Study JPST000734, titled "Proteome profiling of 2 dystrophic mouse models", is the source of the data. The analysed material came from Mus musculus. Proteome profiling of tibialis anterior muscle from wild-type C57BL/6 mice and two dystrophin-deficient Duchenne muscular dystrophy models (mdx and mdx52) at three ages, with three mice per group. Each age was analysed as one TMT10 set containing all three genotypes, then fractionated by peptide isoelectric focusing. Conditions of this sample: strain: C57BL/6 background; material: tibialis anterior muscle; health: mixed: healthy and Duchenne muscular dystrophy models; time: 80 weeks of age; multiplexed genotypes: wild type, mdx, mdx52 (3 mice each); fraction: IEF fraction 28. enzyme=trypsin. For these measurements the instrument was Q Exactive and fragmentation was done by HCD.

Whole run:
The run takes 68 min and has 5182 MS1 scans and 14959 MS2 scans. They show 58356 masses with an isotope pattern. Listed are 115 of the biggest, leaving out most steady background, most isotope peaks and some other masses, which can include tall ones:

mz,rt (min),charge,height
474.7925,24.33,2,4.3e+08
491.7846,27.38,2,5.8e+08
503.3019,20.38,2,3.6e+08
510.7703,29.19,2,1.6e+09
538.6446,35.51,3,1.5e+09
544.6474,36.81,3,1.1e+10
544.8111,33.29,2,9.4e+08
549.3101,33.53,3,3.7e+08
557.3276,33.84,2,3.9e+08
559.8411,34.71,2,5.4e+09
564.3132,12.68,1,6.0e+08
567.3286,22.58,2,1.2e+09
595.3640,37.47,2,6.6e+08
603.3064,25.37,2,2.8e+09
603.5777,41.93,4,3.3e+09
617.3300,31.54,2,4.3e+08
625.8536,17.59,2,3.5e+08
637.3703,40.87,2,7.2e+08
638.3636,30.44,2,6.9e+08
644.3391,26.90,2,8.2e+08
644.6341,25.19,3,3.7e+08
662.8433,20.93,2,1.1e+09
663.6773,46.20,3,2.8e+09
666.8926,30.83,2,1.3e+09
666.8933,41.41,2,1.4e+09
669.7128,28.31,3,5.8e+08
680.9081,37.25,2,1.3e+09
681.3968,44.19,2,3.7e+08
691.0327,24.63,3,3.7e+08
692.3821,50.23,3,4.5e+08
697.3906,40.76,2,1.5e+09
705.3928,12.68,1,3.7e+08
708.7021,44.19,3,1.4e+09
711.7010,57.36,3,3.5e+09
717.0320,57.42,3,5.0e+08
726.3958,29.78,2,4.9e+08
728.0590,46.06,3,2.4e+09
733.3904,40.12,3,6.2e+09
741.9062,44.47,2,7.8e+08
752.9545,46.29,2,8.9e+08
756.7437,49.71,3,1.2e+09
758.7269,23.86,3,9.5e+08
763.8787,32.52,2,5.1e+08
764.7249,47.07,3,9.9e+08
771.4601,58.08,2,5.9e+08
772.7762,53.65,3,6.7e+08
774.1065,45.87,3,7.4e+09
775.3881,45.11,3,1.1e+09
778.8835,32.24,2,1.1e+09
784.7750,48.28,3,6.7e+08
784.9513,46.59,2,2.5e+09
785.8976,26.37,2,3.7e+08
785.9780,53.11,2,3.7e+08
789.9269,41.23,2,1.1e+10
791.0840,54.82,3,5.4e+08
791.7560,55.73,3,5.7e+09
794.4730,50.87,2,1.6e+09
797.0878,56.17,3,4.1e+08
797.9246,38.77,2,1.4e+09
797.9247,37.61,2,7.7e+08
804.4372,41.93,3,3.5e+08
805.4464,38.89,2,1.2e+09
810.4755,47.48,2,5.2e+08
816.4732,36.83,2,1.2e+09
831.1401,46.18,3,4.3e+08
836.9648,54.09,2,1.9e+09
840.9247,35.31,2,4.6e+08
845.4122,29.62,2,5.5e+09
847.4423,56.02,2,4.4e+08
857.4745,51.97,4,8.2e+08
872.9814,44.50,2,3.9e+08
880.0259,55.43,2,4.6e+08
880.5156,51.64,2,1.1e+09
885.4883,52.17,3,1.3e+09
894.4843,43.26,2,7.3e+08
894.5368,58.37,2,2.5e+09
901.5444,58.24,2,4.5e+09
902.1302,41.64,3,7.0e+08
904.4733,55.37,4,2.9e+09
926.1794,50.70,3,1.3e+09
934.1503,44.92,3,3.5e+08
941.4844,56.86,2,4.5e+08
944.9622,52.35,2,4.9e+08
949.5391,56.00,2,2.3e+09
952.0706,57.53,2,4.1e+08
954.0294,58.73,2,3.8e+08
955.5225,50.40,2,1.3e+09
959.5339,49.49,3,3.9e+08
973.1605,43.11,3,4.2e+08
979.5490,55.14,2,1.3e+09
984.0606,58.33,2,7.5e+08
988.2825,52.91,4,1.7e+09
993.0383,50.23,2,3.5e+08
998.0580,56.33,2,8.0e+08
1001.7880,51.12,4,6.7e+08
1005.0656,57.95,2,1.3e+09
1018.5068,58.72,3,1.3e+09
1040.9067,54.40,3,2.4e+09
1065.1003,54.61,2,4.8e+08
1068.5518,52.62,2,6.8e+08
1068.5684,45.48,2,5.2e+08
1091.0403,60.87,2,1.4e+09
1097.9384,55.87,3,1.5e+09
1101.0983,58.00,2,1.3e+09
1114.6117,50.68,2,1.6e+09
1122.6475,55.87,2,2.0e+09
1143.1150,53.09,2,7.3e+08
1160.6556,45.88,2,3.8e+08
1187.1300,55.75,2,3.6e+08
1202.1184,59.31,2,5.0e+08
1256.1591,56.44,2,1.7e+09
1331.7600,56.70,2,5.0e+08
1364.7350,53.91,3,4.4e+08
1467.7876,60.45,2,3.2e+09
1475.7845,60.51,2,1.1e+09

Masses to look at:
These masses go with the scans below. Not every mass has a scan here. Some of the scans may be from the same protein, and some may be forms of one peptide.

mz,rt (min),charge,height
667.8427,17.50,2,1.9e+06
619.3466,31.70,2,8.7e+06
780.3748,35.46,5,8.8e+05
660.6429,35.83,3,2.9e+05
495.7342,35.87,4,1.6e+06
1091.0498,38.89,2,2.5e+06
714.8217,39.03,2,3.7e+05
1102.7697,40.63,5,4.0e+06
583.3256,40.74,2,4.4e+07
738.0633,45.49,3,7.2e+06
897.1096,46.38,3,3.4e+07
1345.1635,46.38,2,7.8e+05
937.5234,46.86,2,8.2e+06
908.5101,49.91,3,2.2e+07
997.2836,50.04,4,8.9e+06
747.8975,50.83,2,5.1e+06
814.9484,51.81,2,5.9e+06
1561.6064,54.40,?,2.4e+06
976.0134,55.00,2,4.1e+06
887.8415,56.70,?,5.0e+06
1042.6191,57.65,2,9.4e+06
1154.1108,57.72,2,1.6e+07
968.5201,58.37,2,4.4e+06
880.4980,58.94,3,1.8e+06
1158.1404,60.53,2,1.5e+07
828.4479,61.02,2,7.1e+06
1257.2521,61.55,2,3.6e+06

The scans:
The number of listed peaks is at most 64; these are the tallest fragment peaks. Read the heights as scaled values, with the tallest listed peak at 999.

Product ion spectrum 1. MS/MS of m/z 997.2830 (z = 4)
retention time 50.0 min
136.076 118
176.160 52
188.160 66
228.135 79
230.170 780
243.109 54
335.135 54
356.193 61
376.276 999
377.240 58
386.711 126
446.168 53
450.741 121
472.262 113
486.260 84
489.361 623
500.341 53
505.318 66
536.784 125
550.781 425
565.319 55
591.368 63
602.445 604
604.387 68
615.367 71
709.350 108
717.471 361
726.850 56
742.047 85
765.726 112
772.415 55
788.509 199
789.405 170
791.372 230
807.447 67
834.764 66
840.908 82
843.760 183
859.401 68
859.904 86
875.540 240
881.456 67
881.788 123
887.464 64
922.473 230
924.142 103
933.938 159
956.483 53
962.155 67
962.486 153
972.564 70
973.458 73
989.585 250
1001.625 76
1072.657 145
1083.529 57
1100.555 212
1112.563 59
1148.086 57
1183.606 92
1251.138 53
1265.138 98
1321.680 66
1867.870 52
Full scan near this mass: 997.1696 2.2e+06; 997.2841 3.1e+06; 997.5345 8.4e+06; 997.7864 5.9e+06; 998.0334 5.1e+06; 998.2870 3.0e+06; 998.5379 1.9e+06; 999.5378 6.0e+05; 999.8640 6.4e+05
Marked peaks:
376.276  y1
489.361  y2
602.445  y3
717.471  y4
788.509  y5
875.540  y6
989.585  y7
772.415  b4
386.711  b4^2
450.741  b5^2
486.260  b6^2
1100.555  b7
550.781  b7^2
726.850  b11^2
791.372  b12^2
840.908  b13^2
933.938  b15^2
1112.563  b16^2
742.047  b16^3
1148.086  b17^2
765.726  b17^3
1183.606  b18^2
789.405  b18^3
1265.138  b19^2
843.760  b19^3
1321.680  b20^2
881.456  b20^3
924.142  b21^3
962.155  b22^3
972.564  y7-NH3
1083.529  b7-NH3
228.135  NL internal
243.109  QN internal
356.193  LQN internal
500.341  K(tmt)AA internal
615.367  ADK(tmt)A internal
136.076  Imm-Y
230.170  whole tag
881.788  b20^3 isotope
962.486  b22^3 isotope
Possible sequences:
#1 (tmt)-QREEQAEPD(-h2o)GTEVADK(tmt)AAYLQNLNSADLLK(tmt)	leaning, 75%
#2 (tmt)-QREEQAEPDGT(-h2o)EVADK(tmt)AAYLQNLNSADLLK(tmt)	doubtful, 10%

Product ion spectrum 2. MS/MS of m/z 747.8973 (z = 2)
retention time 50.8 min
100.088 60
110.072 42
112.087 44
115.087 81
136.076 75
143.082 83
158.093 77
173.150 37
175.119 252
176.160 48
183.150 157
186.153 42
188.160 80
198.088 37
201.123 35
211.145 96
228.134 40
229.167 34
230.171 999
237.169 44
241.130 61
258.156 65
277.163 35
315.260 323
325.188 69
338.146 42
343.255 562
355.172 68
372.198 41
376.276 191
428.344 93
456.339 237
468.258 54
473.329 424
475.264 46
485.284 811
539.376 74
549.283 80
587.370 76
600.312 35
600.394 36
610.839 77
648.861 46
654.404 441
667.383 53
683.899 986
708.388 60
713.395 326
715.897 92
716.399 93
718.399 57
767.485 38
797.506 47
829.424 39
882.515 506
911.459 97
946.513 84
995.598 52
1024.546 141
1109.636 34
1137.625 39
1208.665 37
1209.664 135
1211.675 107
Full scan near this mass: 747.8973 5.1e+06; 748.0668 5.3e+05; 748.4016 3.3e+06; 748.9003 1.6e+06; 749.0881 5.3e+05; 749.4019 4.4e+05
Marked peaks:
175.119  y1
549.283  y4
343.255  b1
456.339  b2
718.399  b4
946.513  b6
158.093  y1-NH3
258.156  y2-CH4SO
372.198  y3-CH4SO
485.284  y4-CH4SO
600.312  y5-CH4SO
713.395  y6-CH4SO
539.376  b3-CH4SO
654.404  b4-CH4SO
767.485  b5-CH4SO
882.515  b6-CH4SO
995.598  b7-CH4SO
1109.636  b8-CH4SO
315.260  a1
428.344  a2
715.897  prec-CH4SO^2
112.087  Imm-R-NH3
230.171  whole tag
716.399  prec-CH4SO^2 isotope
Possible sequences:
#1 (tmt)-LLM(ox)DLDINM(ox)R	confident, 98%

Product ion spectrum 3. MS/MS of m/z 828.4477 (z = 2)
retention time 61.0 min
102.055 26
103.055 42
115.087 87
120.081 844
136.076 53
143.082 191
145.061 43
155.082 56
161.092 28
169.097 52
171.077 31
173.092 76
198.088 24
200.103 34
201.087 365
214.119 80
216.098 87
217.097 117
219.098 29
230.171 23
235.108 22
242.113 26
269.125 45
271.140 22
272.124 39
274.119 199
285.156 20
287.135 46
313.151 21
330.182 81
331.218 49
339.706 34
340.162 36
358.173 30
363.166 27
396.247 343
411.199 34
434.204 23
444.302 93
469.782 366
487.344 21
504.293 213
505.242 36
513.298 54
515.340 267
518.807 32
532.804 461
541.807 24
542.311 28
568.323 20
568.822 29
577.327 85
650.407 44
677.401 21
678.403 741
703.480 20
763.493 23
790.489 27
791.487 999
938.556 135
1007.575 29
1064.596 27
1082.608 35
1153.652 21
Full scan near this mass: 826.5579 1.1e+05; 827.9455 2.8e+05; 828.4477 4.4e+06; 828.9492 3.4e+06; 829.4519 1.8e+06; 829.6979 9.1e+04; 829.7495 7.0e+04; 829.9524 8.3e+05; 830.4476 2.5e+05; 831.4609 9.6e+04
Marked peaks:
219.098  y2
331.218  b1
444.302  b2
515.340  b3
678.403  b4
791.487  b5
938.556  b6
1082.608  b8
1153.652  b9
201.087  y2-H2O
272.124  y3-H2O
1007.575  b7-H2O
1064.596  b8-H2O
487.344  a3
650.407  a4
763.493  a5
115.087  AA-CO internal
143.082  AA internal
145.061  SG internal
198.088  SGA-H2O internal
200.103  GAA internal
214.119  AAA internal
216.098  SGA internal
235.108  AY internal
271.140  GAAA internal
285.156  AAAA internal
287.135  SGAA internal
363.166  FSGA internal
102.055  Imm-E
120.081  Imm-F
136.076  Imm-Y
230.171  whole tag
Possible sequences:
#1 (tmt)-TLAYLFSGAAAAAEA	confident, 99%

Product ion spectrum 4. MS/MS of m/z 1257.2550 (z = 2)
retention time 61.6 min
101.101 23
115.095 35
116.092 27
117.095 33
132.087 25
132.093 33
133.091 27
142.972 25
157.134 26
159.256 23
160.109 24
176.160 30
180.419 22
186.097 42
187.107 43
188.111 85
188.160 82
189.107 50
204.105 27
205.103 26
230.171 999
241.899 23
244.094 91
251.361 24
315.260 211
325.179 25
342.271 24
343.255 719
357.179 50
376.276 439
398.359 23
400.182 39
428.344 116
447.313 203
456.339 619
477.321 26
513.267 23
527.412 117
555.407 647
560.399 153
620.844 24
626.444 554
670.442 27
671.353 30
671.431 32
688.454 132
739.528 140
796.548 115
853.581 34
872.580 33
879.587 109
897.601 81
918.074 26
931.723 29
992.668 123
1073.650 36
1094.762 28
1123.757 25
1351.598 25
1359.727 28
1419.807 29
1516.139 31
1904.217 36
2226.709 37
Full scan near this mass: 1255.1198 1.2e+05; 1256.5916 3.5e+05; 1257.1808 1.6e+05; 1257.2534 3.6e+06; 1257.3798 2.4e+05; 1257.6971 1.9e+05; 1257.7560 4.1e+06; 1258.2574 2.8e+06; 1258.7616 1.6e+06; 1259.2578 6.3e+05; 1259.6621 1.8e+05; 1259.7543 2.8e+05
Marked peaks:
376.276  y1
447.313  y2
560.399  y3
688.454  y4
872.580  y6
1073.650  y8
343.255  b1
456.339  b2
555.407  b3
626.444  b4
739.528  b5
796.548  b6
897.601  b7
1123.757  b9
670.442  y4-H2O
671.431  y4-NH3
879.587  b7-H2O
992.668  b8-H2O
315.260  a1
428.344  a2
527.412  a3
230.171  whole tag
Possible sequences:
#1 (tmt)-LLVALGTLISDDSNAIQLAK(tmt)	confident, 99%

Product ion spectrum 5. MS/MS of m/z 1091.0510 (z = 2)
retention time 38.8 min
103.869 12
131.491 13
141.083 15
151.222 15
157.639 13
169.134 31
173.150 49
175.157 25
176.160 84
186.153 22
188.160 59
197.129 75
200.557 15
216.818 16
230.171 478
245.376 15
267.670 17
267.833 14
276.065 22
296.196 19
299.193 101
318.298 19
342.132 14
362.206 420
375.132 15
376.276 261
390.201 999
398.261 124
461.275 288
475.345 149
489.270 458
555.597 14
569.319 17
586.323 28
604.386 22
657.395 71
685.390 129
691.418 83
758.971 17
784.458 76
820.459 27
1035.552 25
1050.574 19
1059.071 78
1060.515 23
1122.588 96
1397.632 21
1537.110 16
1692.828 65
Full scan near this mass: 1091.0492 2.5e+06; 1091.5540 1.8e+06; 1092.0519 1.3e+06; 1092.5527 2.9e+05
Marked peaks:
376.276  y1
475.345  y2
604.386  y3
691.418  y4
820.459  y5
1035.552  y7
1122.588  y8
1397.632  y10
1692.828  y13
390.201  b1
489.270  b2
586.323  b3
685.390  b4
784.458  b5
362.206  a1
461.275  a2
657.395  a4
169.134  VP-CO internal
197.129  VP internal
276.065  C(cam)D internal
296.196  VPV internal
375.132  VC(cam)D internal
230.171  whole tag
Possible sequences:
#1 (tmt)-C(cam)VPVVC(cam)DSSQESEVK(tmt)	confident, 99%

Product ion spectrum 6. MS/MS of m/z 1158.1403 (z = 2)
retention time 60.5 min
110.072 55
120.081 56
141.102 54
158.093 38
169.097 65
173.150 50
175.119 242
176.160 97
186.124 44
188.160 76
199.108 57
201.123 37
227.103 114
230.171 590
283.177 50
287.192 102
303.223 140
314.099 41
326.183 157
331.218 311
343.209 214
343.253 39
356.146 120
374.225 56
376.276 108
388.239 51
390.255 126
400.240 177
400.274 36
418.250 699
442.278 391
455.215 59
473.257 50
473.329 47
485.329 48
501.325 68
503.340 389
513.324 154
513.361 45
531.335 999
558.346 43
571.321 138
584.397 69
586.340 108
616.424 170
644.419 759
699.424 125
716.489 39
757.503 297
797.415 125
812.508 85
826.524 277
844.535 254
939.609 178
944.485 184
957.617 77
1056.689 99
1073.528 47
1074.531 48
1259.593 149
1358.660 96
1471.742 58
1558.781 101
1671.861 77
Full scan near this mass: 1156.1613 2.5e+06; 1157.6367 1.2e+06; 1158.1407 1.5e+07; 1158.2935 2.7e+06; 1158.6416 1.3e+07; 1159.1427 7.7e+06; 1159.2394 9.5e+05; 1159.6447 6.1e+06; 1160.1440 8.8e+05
Marked peaks:
175.119  y1
343.209  y3
442.278  y4
571.321  y5
797.415  y7
944.485  y8
1073.528  y9
1259.593  y11
1358.660  y12
1471.742  y13
1558.781  y14
1671.861  y15
331.218  b1
418.250  b2
531.335  b3
644.419  b4
757.503  b5
844.535  b6
957.617  b7
1056.689  b8
158.093  y1-NH3
326.183  y3-NH3
400.240  b2-H2O
513.324  b3-H2O
826.524  b6-H2O
939.609  b7-H2O
303.223  a1
390.255  a2
503.340  a3
616.424  a4
141.102  PA-CO internal
169.097  PA internal
199.108  PE-CO internal
201.123  SL internal
227.103  PE internal
356.146  PEE internal
455.215  PEEV internal
120.081  Imm-F
230.171  whole tag
1074.531  y9 isotope
Possible sequences:
#1 (tmt)-TSLILSLVGEEFPEEVPAR	confident, 99%

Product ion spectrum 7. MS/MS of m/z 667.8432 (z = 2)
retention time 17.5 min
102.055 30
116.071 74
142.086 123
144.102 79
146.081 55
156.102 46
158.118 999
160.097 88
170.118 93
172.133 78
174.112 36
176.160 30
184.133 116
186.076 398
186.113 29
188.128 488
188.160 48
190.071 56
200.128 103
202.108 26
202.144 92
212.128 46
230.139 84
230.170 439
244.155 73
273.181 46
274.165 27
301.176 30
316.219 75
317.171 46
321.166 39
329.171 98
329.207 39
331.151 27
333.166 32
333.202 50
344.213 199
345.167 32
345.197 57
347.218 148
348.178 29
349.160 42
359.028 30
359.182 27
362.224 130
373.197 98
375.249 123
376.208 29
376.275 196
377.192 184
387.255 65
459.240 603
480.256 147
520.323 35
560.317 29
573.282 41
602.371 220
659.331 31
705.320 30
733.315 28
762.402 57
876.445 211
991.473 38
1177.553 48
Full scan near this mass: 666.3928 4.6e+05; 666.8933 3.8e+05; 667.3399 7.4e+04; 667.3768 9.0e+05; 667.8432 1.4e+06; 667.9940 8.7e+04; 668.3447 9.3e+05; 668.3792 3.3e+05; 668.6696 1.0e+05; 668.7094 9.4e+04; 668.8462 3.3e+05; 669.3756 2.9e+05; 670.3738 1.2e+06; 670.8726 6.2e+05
Marked peaks:
376.275  y1
602.371  y3
762.402  y4
876.445  y5
991.473  y6
344.213  b1
459.240  b2
573.282  b3
733.315  b4
316.219  a1
705.320  a4
659.331  prec-NH3^2
102.055  Imm-E
230.170  whole tag
Possible sequences:
#1 (tmt)-NN(deam)NC(cam)PEK(tmt)	confident, 98%

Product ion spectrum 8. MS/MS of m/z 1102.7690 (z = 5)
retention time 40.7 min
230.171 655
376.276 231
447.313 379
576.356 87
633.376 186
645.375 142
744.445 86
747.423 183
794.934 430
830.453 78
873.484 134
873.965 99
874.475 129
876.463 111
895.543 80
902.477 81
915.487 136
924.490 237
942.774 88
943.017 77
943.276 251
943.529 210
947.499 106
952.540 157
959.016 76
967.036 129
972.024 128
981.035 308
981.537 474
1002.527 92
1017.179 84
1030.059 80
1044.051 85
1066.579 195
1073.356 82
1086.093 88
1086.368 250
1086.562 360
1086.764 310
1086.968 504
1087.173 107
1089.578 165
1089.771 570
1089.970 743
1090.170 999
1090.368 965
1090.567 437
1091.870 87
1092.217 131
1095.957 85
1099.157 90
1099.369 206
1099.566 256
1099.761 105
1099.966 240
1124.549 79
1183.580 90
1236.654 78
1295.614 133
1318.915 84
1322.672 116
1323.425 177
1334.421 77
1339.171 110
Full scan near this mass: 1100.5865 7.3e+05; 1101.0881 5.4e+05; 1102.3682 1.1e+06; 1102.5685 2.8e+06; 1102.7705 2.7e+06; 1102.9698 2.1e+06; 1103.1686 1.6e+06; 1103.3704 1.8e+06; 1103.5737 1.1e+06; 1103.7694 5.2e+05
Marked peaks:
376.276  y1
447.313  y2
576.356  y3
633.376  y4
747.423  y5
876.463  y6
947.499  y7
1183.580  y25^3
645.375  b4
744.445  b5
873.484  b6
1002.527  b7
794.934  b10^2
830.453  b11^2
873.965  b12^2
924.490  b13^2
981.035  b14^2
1086.093  b16^2
952.540  b20^3
915.487  b13-H2O^2
972.024  b14-H2O^2
1099.157  prec-NH3^5
895.543  PIPETK(tmt) internal
230.171  whole tag
981.537  b14^2 isotope
Possible sequences:
#1 (tmt)-TTNVVEENK(tmt)DASTIPIPETK(tmt)PEDVK(tmt)DEC(cam)NM(ox)EN(deam)AENGEAK(tmt) picked at isotope +1	tentative, 45%
#2 (tmt)-TTNVVEENK(tmt)DASTIPIPETK(tmt)PEDVK(tmt)DEC(cam)N(deam)M(ox)ENAENGEAK(tmt) picked at isotope +1	tentative, 40%

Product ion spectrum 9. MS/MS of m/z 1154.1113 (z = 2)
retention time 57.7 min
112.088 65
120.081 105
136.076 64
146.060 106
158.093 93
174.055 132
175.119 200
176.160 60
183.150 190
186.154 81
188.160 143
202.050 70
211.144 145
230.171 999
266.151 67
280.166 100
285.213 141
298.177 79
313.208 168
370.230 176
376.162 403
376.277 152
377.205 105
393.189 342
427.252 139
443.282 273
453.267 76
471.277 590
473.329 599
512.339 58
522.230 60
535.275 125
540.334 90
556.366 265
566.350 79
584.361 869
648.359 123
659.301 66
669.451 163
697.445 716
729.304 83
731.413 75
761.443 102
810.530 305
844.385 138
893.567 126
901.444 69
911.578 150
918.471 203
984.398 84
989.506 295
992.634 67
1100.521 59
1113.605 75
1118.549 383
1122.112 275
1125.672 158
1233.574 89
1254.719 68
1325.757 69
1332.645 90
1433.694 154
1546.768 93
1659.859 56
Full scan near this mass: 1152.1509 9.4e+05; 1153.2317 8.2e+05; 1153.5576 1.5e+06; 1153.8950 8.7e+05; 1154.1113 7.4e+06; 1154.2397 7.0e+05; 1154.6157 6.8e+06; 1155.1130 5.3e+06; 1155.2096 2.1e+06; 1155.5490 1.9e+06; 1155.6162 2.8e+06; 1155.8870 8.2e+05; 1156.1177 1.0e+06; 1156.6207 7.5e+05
Marked peaks:
175.119  y1
393.189  y2
522.230  y3
918.471  y7
989.506  y8
1118.549  y9
1233.574  y10
1332.645  y11
1433.694  y12
1546.768  y13
1659.859  y14
377.205  b1
535.275  b3
648.359  b4
761.443  b5
158.093  y1-NH3
376.162  y2-NH3
901.444  y7-NH3
370.230  b2-CH4SO
471.277  b3-CH4SO
584.361  b4-CH4SO
697.445  b5-CH4SO
810.530  b6-CH4SO
911.578  b7-CH4SO
1125.672  b9-CH4SO
1254.719  b10-CH4SO
1325.757  b11-CH4SO
1122.112  prec-CH4SO^2
280.166  PLS-H2O internal
298.177  PLS internal
112.088  Imm-R-NH3
230.171  whole tag
Possible sequences:
#1 (tmt)-M(ox)GTLLLTVDEAPLSVEW(diox)R	fairly confident, 90%

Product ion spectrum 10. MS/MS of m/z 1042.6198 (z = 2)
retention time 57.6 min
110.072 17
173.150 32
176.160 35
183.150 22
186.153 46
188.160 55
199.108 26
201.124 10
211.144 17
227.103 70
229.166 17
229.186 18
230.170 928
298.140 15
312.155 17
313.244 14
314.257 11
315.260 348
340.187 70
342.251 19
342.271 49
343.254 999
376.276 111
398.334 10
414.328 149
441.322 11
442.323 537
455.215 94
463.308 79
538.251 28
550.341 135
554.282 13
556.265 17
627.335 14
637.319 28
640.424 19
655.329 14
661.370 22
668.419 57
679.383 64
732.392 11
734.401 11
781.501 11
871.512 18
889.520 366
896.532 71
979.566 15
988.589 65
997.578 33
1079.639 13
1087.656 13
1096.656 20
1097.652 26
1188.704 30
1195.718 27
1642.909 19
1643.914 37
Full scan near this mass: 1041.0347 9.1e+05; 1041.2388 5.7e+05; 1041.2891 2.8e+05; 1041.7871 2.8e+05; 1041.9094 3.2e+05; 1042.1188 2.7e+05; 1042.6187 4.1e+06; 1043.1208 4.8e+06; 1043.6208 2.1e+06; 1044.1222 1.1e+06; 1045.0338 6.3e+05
Marked peaks:
376.276  y1
463.308  y2
550.341  y3
679.383  y4
889.520  y6
988.589  y7
1087.656  y8
1188.704  y9
1642.909  y13
343.254  b1
442.323  b2
668.419  b4
781.501  b5
896.532  b6
997.578  b7
1096.656  b8
1195.718  b9
661.370  y4-H2O
871.512  y6-H2O
979.566  b7-H2O
315.260  a1
414.328  a2
640.424  a4
183.150  PL-CO internal
199.108  PE-CO internal
201.124  TV internal
211.144  PL internal
227.103  PE internal
340.187  PEL internal
455.215  PELD internal
556.265  PELDT internal
655.329  PELDTV internal
230.170  whole tag
1097.652  b8 isotope
1643.914  y13 isotope
Possible sequences:
#1 (tmt)-LVPELDTVVPLESSK(tmt)	confident, 99%

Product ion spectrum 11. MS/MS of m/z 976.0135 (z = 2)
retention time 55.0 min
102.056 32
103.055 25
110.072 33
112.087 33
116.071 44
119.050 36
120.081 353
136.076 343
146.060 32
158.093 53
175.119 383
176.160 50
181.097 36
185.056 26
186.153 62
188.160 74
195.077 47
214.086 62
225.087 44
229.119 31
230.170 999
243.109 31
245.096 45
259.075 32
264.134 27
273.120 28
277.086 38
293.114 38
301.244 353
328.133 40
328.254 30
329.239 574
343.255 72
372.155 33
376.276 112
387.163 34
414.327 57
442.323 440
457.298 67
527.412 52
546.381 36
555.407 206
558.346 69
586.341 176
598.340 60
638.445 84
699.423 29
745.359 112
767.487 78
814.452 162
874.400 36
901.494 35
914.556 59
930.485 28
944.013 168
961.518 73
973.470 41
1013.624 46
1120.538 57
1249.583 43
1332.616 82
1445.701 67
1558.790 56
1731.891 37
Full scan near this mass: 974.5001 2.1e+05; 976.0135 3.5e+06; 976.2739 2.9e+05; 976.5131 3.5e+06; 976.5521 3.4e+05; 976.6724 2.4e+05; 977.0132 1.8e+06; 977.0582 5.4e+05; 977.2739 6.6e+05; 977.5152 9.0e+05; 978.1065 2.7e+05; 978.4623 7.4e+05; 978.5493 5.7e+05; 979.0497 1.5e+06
Marked peaks:
175.119  y1
745.359  y7
874.400  y8
973.470  y9
1120.538  y10
1249.583  y11
329.239  b1
442.323  b2
555.407  b3
158.093  y1-NH3
273.120  y2-NH3
387.163  y3-NH3
1332.616  y12-CH4SO
1445.701  y13-CH4SO
1558.790  y14-CH4SO
638.445  b4-CH4SO
767.487  b5-CH4SO
914.556  b6-CH4SO
1013.624  b7-CH4SO
301.244  a1
414.327  a2
527.412  a3
944.013  prec-CH4SO^2
229.119  VE internal
243.109  GGQ internal
259.075  M(ox)E-H2O internal
277.086  M(ox)E internal
102.056  Imm-E
112.087  Imm-R-NH3
120.081  Imm-F
230.170  whole tag
Possible sequences:
#1 (tmt)-VLLM(ox)EFVEGGQVNDR	confident, 99%

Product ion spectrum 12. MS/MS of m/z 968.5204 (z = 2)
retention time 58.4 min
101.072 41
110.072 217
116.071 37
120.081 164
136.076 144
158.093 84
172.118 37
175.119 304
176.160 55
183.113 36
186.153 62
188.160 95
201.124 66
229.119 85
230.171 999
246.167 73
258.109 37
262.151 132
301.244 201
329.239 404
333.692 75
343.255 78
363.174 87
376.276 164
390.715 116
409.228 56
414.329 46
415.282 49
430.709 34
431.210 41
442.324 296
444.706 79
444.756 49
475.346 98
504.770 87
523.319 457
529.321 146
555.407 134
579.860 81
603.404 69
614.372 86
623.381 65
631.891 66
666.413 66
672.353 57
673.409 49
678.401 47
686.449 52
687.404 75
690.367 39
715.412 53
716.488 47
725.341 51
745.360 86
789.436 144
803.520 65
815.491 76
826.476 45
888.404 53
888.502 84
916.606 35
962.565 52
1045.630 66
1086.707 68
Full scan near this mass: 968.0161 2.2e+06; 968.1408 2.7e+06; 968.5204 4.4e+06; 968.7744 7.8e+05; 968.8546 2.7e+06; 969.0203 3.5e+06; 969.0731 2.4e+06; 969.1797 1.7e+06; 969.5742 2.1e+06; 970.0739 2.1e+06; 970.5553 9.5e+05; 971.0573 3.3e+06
Marked peaks:
175.119  y1
745.360  y7
329.239  b1
442.324  b2
555.407  b3
686.449  b4
815.491  b5
962.565  b6
158.093  y1-NH3
301.244  a1
414.329  a2
101.072  Imm-Q
120.081  Imm-F
230.171  whole tag
Possible sequences:
#1 (tmt)-VLLMEFVEGGQVNDR picked at isotope +1	confident, 99%

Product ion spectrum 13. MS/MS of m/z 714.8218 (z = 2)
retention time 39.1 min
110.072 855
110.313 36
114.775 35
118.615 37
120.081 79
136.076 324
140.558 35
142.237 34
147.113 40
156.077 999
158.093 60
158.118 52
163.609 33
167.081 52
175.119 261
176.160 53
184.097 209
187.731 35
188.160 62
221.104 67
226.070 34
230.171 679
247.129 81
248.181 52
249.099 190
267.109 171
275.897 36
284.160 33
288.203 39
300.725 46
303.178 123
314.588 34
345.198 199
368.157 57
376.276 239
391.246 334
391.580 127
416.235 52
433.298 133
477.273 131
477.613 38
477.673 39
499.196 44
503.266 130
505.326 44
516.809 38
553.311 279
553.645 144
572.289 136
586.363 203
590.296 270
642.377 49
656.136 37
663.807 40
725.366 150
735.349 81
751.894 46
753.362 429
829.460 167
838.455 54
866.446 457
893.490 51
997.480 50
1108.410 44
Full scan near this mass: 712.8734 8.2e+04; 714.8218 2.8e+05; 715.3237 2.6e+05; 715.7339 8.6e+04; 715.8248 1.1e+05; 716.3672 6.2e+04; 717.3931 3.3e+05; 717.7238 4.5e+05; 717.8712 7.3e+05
Marked peaks:
156.077  y1
345.198  b1
416.235  b2
503.266  b3
590.296  b4
753.362  b5
866.446  b6
997.480  b7
267.109  y2-H2O
368.157  y3-CH4SO
499.196  y4-CH4SO
572.289  b4-H2O
735.349  b5-H2O
725.366  a5
838.455  a6
110.072  Imm-H
136.076  Imm-Y
230.171  whole tag
Possible sequences:
#1 (tmt)-DASSYLMM(ox)EH	fairly confident, 95%

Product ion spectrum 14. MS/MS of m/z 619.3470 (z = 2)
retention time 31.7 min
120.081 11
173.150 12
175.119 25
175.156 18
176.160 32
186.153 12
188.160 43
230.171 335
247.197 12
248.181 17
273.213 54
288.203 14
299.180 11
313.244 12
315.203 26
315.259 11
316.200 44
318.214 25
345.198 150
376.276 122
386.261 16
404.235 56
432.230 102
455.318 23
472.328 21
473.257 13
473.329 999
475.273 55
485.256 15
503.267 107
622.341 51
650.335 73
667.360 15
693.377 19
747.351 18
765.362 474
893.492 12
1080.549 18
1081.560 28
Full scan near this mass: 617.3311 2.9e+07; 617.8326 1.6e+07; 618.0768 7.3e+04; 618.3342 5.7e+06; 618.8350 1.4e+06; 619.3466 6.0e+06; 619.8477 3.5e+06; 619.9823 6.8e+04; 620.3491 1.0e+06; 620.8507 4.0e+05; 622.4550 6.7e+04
Marked peaks:
376.276  y1
473.329  y2
893.492  y6
345.198  b1
432.230  b2
503.267  b3
650.335  b4
765.362  b5
455.318  y2-H2O
485.256  b3-H2O
747.351  b5-H2O
404.235  a2
475.273  a3
622.341  a4
120.081  Imm-F
230.171  whole tag
Possible sequences:
#1 (tmt)-DSAFDPK(tmt)	confident, 99%

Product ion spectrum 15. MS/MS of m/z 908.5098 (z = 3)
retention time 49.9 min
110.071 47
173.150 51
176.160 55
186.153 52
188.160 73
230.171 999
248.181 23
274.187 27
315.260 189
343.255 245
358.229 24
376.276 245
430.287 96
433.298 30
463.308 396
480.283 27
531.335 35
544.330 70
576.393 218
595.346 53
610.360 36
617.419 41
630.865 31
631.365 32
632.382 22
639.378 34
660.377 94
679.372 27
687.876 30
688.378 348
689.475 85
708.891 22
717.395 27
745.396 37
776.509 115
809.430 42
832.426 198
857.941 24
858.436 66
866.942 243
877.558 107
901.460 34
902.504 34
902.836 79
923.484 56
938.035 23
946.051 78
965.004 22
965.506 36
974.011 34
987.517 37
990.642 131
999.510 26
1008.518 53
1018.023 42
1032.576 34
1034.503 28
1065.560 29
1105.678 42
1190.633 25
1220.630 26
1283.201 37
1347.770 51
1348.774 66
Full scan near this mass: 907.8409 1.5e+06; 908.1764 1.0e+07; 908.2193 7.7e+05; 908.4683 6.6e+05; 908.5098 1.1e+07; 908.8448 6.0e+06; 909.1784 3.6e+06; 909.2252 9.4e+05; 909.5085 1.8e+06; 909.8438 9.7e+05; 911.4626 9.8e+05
Marked peaks:
376.276  y1
463.308  y2
576.393  y3
689.475  y4
776.509  y5
877.558  y6
990.642  y7
1105.678  y8
1347.770  y10
946.051  y13^2
1190.633  y18^2
343.255  b1
430.287  b2
531.335  b3
660.377  b4
717.395  b5
832.426  b6
595.346  b7^2
630.865  b8^2
688.378  b9^2
745.396  b10^2
809.430  b11^2
866.942  b12^2
923.484  b13^2
974.011  b14^2
544.330  y8-H2O^2
679.372  b9-H2O^2
857.941  b12-H2O^2
858.436  b12-NH3^2
965.004  b14-H2O^2
1008.518  b15-H2O^2
1065.560  b16-NH3^2
315.260  a1
632.382  a4
902.504  prec-NH3^3
230.171  whole tag
631.365  b8^2 isotope
902.836  prec-NH3^3 isotope
965.506  b14-H2O^2 isotope
1348.774  y10 isotope
Possible sequences:
#1 (tmt)-ISTEGDK(tmt)AN(deam)NQDLTSLLSK(tmt) picked at isotope +1	fairly confident, 90%

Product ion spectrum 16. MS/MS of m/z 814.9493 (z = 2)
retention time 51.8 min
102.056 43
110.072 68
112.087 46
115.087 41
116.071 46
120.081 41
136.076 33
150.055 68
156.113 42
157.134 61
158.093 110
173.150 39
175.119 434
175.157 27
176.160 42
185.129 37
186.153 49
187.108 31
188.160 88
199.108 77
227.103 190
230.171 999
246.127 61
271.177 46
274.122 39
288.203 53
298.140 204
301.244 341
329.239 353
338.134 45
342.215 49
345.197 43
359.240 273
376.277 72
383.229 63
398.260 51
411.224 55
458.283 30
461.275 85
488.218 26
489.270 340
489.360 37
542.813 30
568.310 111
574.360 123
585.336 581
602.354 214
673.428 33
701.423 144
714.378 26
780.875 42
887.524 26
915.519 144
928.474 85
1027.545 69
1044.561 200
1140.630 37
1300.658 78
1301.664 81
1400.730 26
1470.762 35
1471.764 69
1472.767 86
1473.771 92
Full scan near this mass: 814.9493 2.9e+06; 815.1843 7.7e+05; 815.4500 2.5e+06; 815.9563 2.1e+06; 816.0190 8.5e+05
Marked peaks:
175.119  y1
288.203  y2
359.240  y3
585.336  y5
714.378  y6
928.474  y8
1027.545  y9
1140.630  y10
1300.658  y11
329.239  b1
489.270  b2
602.354  b3
701.423  b4
915.519  b6
1044.561  b7
158.093  y1-NH3
271.177  y2-NH3
342.215  y3-NH3
568.310  y5-NH3
301.244  a1
461.275  a2
574.360  a3
673.428  a4
887.524  a6
157.134  AL-CO internal
185.129  AL internal
199.108  EP-CO internal
227.103  EP internal
246.127  C(cam)L-CO internal
274.122  C(cam)L internal
298.140  PEA internal
411.224  PEAL internal
488.218  C(cam)LVD internal
102.056  Imm-E
112.087  Imm-R-NH3
230.171  whole tag
1301.664  y11 isotope
Possible sequences:
#1 (tmt)-VC(cam)LVDVEPEALR	confident, 99%

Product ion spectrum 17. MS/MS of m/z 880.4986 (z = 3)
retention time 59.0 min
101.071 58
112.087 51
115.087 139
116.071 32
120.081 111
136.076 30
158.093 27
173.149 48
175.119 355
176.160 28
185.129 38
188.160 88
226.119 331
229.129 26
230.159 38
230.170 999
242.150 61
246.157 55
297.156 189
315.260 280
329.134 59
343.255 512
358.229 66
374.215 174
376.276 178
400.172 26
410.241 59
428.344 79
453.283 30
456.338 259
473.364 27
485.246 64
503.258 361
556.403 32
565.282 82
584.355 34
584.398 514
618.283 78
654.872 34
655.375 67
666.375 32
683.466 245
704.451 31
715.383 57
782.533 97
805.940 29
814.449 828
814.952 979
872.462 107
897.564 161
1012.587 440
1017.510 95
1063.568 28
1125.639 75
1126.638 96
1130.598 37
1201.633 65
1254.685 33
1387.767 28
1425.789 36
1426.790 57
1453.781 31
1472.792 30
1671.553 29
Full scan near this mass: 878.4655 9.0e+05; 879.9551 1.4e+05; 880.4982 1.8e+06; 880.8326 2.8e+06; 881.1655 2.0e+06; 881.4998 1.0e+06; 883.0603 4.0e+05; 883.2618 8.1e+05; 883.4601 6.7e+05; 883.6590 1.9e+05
Marked peaks:
175.119  y1
246.157  y2
374.215  y3
503.258  y4
618.283  y5
666.375  y11^2
814.449  y14^2
343.255  b1
456.338  b2
584.398  b3
683.466  b4
782.533  b5
897.564  b6
1012.587  b7
158.093  y1-NH3
229.129  y2-NH3
485.246  y4-H2O
1017.510  y8-NH3
1130.598  y9-NH3
1201.633  y10-NH3
805.940  y14-NH3^2
315.260  a1
428.344  a2
556.403  a3
185.129  AL internal
226.119  PQ internal
242.150  LQ internal
297.156  PQA internal
410.241  PQAL internal
101.071  Imm-Q
112.087  Imm-R-NH3
120.081  Imm-F
230.170  whole tag
814.952  y14^2 isotope
Possible sequences:
#1 (tmt)-LLQVVDDPQALAIFLRDEQAR	confident, 99%

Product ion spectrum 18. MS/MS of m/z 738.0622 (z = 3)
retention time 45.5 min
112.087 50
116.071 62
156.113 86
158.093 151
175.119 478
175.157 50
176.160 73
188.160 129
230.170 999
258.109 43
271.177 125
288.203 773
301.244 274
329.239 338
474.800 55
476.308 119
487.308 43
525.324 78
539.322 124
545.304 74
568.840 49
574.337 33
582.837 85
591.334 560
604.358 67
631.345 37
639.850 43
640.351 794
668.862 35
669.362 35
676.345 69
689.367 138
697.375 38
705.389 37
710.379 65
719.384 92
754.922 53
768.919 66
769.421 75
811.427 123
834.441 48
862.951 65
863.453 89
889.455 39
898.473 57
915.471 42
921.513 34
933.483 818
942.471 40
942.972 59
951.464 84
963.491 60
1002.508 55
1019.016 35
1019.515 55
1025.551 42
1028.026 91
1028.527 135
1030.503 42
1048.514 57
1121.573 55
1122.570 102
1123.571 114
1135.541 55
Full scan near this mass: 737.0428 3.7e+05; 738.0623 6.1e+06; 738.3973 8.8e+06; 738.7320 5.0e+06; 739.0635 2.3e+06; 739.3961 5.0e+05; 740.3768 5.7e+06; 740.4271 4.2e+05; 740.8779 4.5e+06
Marked peaks:
175.119  y1
288.203  y2
545.304  y5
676.345  y6
933.483  y9
1048.514  y10
1135.541  y11
811.427  y13^2
942.471  y15^2
329.239  b1
476.308  b2
591.334  b3
474.800  b4^2
539.322  b5^2
582.837  b6^2
640.351  b7^2
668.862  b8^2
719.384  b9^2
768.919  b10^2
834.441  b11^2
862.951  b12^2
898.473  b13^2
158.093  y1-NH3
271.177  y2-NH3
915.471  y9-H2O
1030.503  y10-H2O
631.345  b7-H2O^2
710.379  b9-H2O^2
301.244  a1
258.109  GAE internal
487.308  K(tmt)E internal
574.337  K(tmt)ES internal
689.367  DK(tmt)ES internal
112.087  Imm-R-NH3
230.170  whole tag
669.362  b8^2 isotope
769.421  b10^2 isotope
863.453  b12^2 isotope
942.972  y15^2 isotope
Possible sequences:
#1 (tmt)-VFDK(tmt)ESN(deam)GTVMGAELR	confident, 99%

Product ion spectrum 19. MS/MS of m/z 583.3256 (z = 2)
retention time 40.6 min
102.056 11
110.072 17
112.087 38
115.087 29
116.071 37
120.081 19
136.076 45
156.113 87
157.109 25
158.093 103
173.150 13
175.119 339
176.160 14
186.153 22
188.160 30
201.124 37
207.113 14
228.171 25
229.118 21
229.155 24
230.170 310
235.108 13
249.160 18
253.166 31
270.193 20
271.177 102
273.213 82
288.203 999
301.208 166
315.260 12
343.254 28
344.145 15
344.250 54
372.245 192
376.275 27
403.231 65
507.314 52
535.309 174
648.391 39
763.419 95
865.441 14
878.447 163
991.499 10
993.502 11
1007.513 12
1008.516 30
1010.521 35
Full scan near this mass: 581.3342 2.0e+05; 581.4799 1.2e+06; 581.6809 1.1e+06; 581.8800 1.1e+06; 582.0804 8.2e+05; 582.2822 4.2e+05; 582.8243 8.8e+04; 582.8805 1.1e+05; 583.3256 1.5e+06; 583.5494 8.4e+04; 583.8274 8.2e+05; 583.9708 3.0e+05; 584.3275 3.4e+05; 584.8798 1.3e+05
Marked peaks:
175.119  y1
288.203  y2
403.231  y3
865.441  y7
301.208  b1
372.245  b2
535.309  b3
648.391  b4
763.419  b5
878.447  b6
157.109  y1-H2O
158.093  y1-NH3
270.193  y2-H2O
271.177  y2-NH3
273.213  a1
344.250  a2
507.314  a3
201.124  LD-CO internal
207.113  AY-CO internal
229.118  LD internal
235.108  AY internal
344.145  LDD internal
112.087  Imm-R-NH3
136.076  Imm-Y
230.170  whole tag
Possible sequences:
#1 (tmt)-AAYLDDLR	confident, 99%

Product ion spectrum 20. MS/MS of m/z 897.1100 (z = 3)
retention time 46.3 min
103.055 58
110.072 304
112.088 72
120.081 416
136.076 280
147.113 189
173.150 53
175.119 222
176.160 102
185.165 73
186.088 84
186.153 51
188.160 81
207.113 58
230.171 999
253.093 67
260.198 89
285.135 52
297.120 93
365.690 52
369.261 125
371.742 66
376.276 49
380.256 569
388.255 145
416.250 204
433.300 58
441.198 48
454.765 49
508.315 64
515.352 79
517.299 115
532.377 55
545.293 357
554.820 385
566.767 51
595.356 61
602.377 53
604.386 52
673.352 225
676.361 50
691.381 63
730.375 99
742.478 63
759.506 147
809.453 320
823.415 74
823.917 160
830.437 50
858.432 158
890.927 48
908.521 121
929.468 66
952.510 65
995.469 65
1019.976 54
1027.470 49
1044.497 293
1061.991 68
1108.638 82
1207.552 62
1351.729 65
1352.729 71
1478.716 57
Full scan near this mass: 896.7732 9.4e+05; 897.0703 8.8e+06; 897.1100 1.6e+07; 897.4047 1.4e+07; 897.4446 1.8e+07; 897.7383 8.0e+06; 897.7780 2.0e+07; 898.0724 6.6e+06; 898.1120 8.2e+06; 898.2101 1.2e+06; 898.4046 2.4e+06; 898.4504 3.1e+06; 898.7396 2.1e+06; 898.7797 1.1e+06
Marked peaks:
175.119  y1
532.377  y2
759.506  y4
380.256  y4^2
1108.638  y7
554.820  y7^2
1351.729  y10
676.361  y10^2
823.415  y12^2
416.250  b1
545.293  b2
673.352  b3
730.375  b4
858.432  b5
929.468  b6
1044.497  b7
1207.552  b8
515.352  y2-NH3
742.478  y4-NH3
371.742  y4-NH3^2
1027.470  b7-NH3
388.255  a1
517.299  a2
830.437  a5
186.088  QG internal
112.088  Imm-R-NH3
120.081  Imm-F
136.076  Imm-Y
230.171  whole tag
1352.729  y10 isotope
Possible sequences:
#1 (tmt)-WEQGQADYMGADSFDNIK(tmt)R	confident, 99%

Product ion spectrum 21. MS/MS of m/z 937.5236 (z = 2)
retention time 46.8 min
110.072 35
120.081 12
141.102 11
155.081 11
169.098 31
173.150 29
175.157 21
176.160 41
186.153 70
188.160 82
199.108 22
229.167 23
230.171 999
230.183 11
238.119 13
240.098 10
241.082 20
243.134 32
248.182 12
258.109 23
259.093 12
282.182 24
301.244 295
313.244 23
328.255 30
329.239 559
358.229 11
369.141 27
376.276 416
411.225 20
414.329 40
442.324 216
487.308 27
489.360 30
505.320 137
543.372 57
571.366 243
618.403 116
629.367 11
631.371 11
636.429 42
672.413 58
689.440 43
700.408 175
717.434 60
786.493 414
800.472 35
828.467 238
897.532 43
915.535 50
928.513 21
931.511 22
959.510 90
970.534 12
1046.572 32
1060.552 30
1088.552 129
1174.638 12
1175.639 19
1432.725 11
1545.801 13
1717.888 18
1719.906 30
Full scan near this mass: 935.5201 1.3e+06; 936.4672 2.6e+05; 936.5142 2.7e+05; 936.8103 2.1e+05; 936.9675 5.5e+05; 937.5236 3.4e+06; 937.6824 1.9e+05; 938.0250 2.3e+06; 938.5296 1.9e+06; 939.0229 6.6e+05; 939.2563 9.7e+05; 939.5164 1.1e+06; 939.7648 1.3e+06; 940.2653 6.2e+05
Marked peaks:
376.276  y1
505.320  y2
618.403  y3
689.440  y4
786.493  y5
915.535  y6
1046.572  y7
1174.638  y8
1432.725  y10
1545.801  y11
329.239  b1
442.324  b2
571.366  b3
700.408  b4
828.467  b5
959.510  b6
1088.552  b7
487.308  y2-H2O
672.413  y4-NH3
897.532  y6-H2O
301.244  a1
414.329  a2
543.372  a3
800.472  a5
931.511  a6
1060.552  a7
928.513  prec-H2O^2
141.102  PA-CO internal
169.098  PA internal
240.098  EQ-H2O internal
241.082  EE-H2O internal
243.134  IE internal
258.109  EQ internal
259.093  EE internal
282.182  PAL internal
411.225  EPAL internal
230.171  whole tag
Possible sequences:
#1 (tmt)-VIEEQMEPALEK(tmt)	confident, 99%

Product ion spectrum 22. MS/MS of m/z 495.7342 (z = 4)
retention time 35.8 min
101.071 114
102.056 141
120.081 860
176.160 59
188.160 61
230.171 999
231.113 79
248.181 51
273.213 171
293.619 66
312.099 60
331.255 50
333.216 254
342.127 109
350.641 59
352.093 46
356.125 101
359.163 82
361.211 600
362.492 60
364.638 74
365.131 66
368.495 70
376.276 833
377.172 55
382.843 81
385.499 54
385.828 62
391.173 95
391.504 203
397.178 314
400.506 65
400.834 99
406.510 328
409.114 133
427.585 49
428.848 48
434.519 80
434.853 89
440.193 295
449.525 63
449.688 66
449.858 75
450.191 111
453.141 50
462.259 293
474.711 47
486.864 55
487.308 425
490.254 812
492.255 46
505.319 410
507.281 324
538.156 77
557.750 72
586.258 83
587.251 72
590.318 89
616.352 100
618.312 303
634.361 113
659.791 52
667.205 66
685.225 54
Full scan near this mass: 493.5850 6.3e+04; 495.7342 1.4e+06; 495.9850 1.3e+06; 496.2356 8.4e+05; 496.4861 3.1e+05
Marked peaks:
376.276  y1
505.319  y2
634.361  y3
557.750  y7^2
361.211  b1
490.254  b2
618.312  b3
487.308  y2-H2O
616.352  y3-H2O
449.688  y5-NH3^2
333.216  a1
462.259  a2
590.318  a3
101.071  Imm-Q
102.056  Imm-E
120.081  Imm-F
230.171  whole tag
Possible sequences:
#1 (tmt)-MEQFTAQNEEEK(tmt) + a calcium ion in place of two protons (+37.947 Da) (site open)	fairly confident, 90%

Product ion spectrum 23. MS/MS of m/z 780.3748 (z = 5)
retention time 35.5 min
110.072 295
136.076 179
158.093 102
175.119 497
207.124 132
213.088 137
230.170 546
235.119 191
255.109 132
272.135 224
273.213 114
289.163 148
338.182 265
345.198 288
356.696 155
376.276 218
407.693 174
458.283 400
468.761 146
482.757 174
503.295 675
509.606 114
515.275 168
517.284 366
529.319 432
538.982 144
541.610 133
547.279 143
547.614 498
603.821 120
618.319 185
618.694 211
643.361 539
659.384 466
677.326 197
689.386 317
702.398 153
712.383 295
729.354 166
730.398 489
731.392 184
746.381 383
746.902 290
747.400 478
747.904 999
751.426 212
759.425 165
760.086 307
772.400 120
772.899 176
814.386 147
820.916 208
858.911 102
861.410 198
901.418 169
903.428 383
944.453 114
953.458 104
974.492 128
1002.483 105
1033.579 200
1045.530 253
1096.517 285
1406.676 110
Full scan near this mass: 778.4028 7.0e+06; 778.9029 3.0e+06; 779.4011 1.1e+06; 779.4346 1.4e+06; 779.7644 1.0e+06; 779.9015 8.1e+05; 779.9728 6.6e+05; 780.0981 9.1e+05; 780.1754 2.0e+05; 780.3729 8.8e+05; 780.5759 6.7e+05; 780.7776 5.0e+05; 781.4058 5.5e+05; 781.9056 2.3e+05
Marked peaks:
175.119  y1
289.163  y2
503.295  y4
618.319  y5
746.381  y6
861.410  y7
974.492  y8
345.198  b1
458.283  b2
529.319  b3
643.361  b4
730.398  b5
482.757  b7^2
547.279  b8^2
603.821  b9^2
820.916  b12^2
547.614  b12^3
158.093  y1-NH3
272.135  y2-NH3
729.354  y6-NH3
712.383  b5-H2O
702.398  a5
207.124  PH-CO internal
213.088  PD internal
235.119  PH internal
110.072  Imm-H
136.076  Imm-Y
230.170  whole tag
Possible sequences:
#1 (tmt)-DIANSPHELYRN(deam)NYATM(ox)RPDSTEIDQDTINR picked at isotope +2	fairly confident, 85%

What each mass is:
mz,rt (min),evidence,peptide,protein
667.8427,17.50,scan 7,(tmt)-NN(deam)NC(cam)PEK(tmt),Col6a2
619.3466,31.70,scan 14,(tmt)-DSAFDPK(tmt),Myl4
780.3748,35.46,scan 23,(tmt)-DIANSPHELYRN(deam)NYATM(ox)RPDSTEIDQDTINR picked at isotope +2,Col6a2
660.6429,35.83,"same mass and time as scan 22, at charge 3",(tmt)-MEQFTAQNEEEK(tmt) with a calcium ion in place of two protons (+37.947 Da) (unlocalised),Synpo2
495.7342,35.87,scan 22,(tmt)-MEQFTAQNEEEK(tmt) with a calcium ion in place of two protons (+37.947 Da); the site is not settled,Synpo2
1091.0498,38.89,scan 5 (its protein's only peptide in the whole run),(tmt)-C(cam)VPVVC(cam)DSSQESEVK(tmt),Dhrs1 (rests on one peptide)
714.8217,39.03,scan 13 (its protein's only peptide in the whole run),(tmt)-DASSYLMM(ox)EH,Gyg1 (rests on one peptide)
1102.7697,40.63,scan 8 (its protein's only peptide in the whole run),(tmt)-TTNVVEENK(tmt)DASTIPIPETK(tmt)PEDVK(tmt)DEC(cam)NM(ox)EN(deam)AENGEAK(tmt) picked at isotope +1 (uncertain),Hmgn5 (rests on one peptide)
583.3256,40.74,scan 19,(tmt)-AAYLDDLR,Rabggta
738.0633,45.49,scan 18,(tmt)-VFDK(tmt)ESN(deam)GTVMGAELR,Myl4
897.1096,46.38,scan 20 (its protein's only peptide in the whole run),(tmt)-WEQGQADYMGADSFDNIK(tmt)R,Gyg1 (rests on one peptide)
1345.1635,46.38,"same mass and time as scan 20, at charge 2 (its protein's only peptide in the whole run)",(tmt)-WEQGQADYMGADSFDNIK(tmt)R,Gyg1 (rests on one peptide)
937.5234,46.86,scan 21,(tmt)-VIEEQMEPALEK(tmt),Lrpprc
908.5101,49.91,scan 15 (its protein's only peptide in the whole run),(tmt)-ISTEGDK(tmt)AN(deam)NQDLTSLLSK(tmt) picked at isotope +1,Ppp1r3a (rests on one peptide)
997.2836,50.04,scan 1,(tmt)-QREEQAEPD(-h2o)GTEVADK(tmt)AAYLQNLNSADLLK(tmt) (site uncertain),Myh1
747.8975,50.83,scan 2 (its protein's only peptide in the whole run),(tmt)-LLM(ox)DLDINM(ox)R,Map2k3 (rests on one peptide)
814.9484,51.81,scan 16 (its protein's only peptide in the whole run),(tmt)-VC(cam)LVDVEPEALR,Mpp3 (rests on one peptide)
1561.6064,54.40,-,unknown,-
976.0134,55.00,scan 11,(tmt)-VLLM(ox)EFVEGGQVNDR,Adck1
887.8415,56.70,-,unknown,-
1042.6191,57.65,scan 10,(tmt)-LVPELDTVVPLESSK(tmt),Pccb
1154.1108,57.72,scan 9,(tmt)-M(ox)GTLLLTVDEAPLSVEW(diox)R,Rabggta
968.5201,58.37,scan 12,(tmt)-VLLMEFVEGGQVNDR picked at isotope +1,Adck1
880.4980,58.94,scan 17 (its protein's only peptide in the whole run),(tmt)-LLQVVDDPQALAIFLRDEQAR,Grwd1 (rests on one peptide)
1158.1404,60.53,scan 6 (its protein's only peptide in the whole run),(tmt)-TSLILSLVGEEFPEEVPAR,Rhot2 (rests on one peptide)
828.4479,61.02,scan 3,(tmt)-TLAYLFSGAAAAAEA,Myh1
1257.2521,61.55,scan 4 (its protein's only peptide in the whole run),(tmt)-LLVALGTLISDDSNAIQLAK(tmt),Plaa (rests on one peptide)

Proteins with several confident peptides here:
- Scans 1 and 3: 2 peptides of Myosin-1 (Myh1, Q5SX40). These scans cover residues 371-400 and 619-633 of its 1942 residues.
- Scans 7 and 23: 2 peptides of Collagen alpha-2(VI) chain (Col6a2, Q02788). These scans cover residues 49-55 and 218-248 of its 1034 residues.
- Scans 9 and 19: 2 peptides of Geranylgeranyl transferase type-2 subunit alpha (Rabggta, Q9JHK4). These scans cover residues 271-288 and 419-426 of its 567 residues.
- Scans 13 and 20: 2 peptides of Glycogenin-1 (Gyg1, Q9R062). These scans cover residues 269-278 and 308-326 of its 333 residues.
- Scans 14 and 18: 2 peptides of Myosin light chain 4 (Myl4, P09541). These scans cover residues 32-38 and 137-152 of its 193 residues.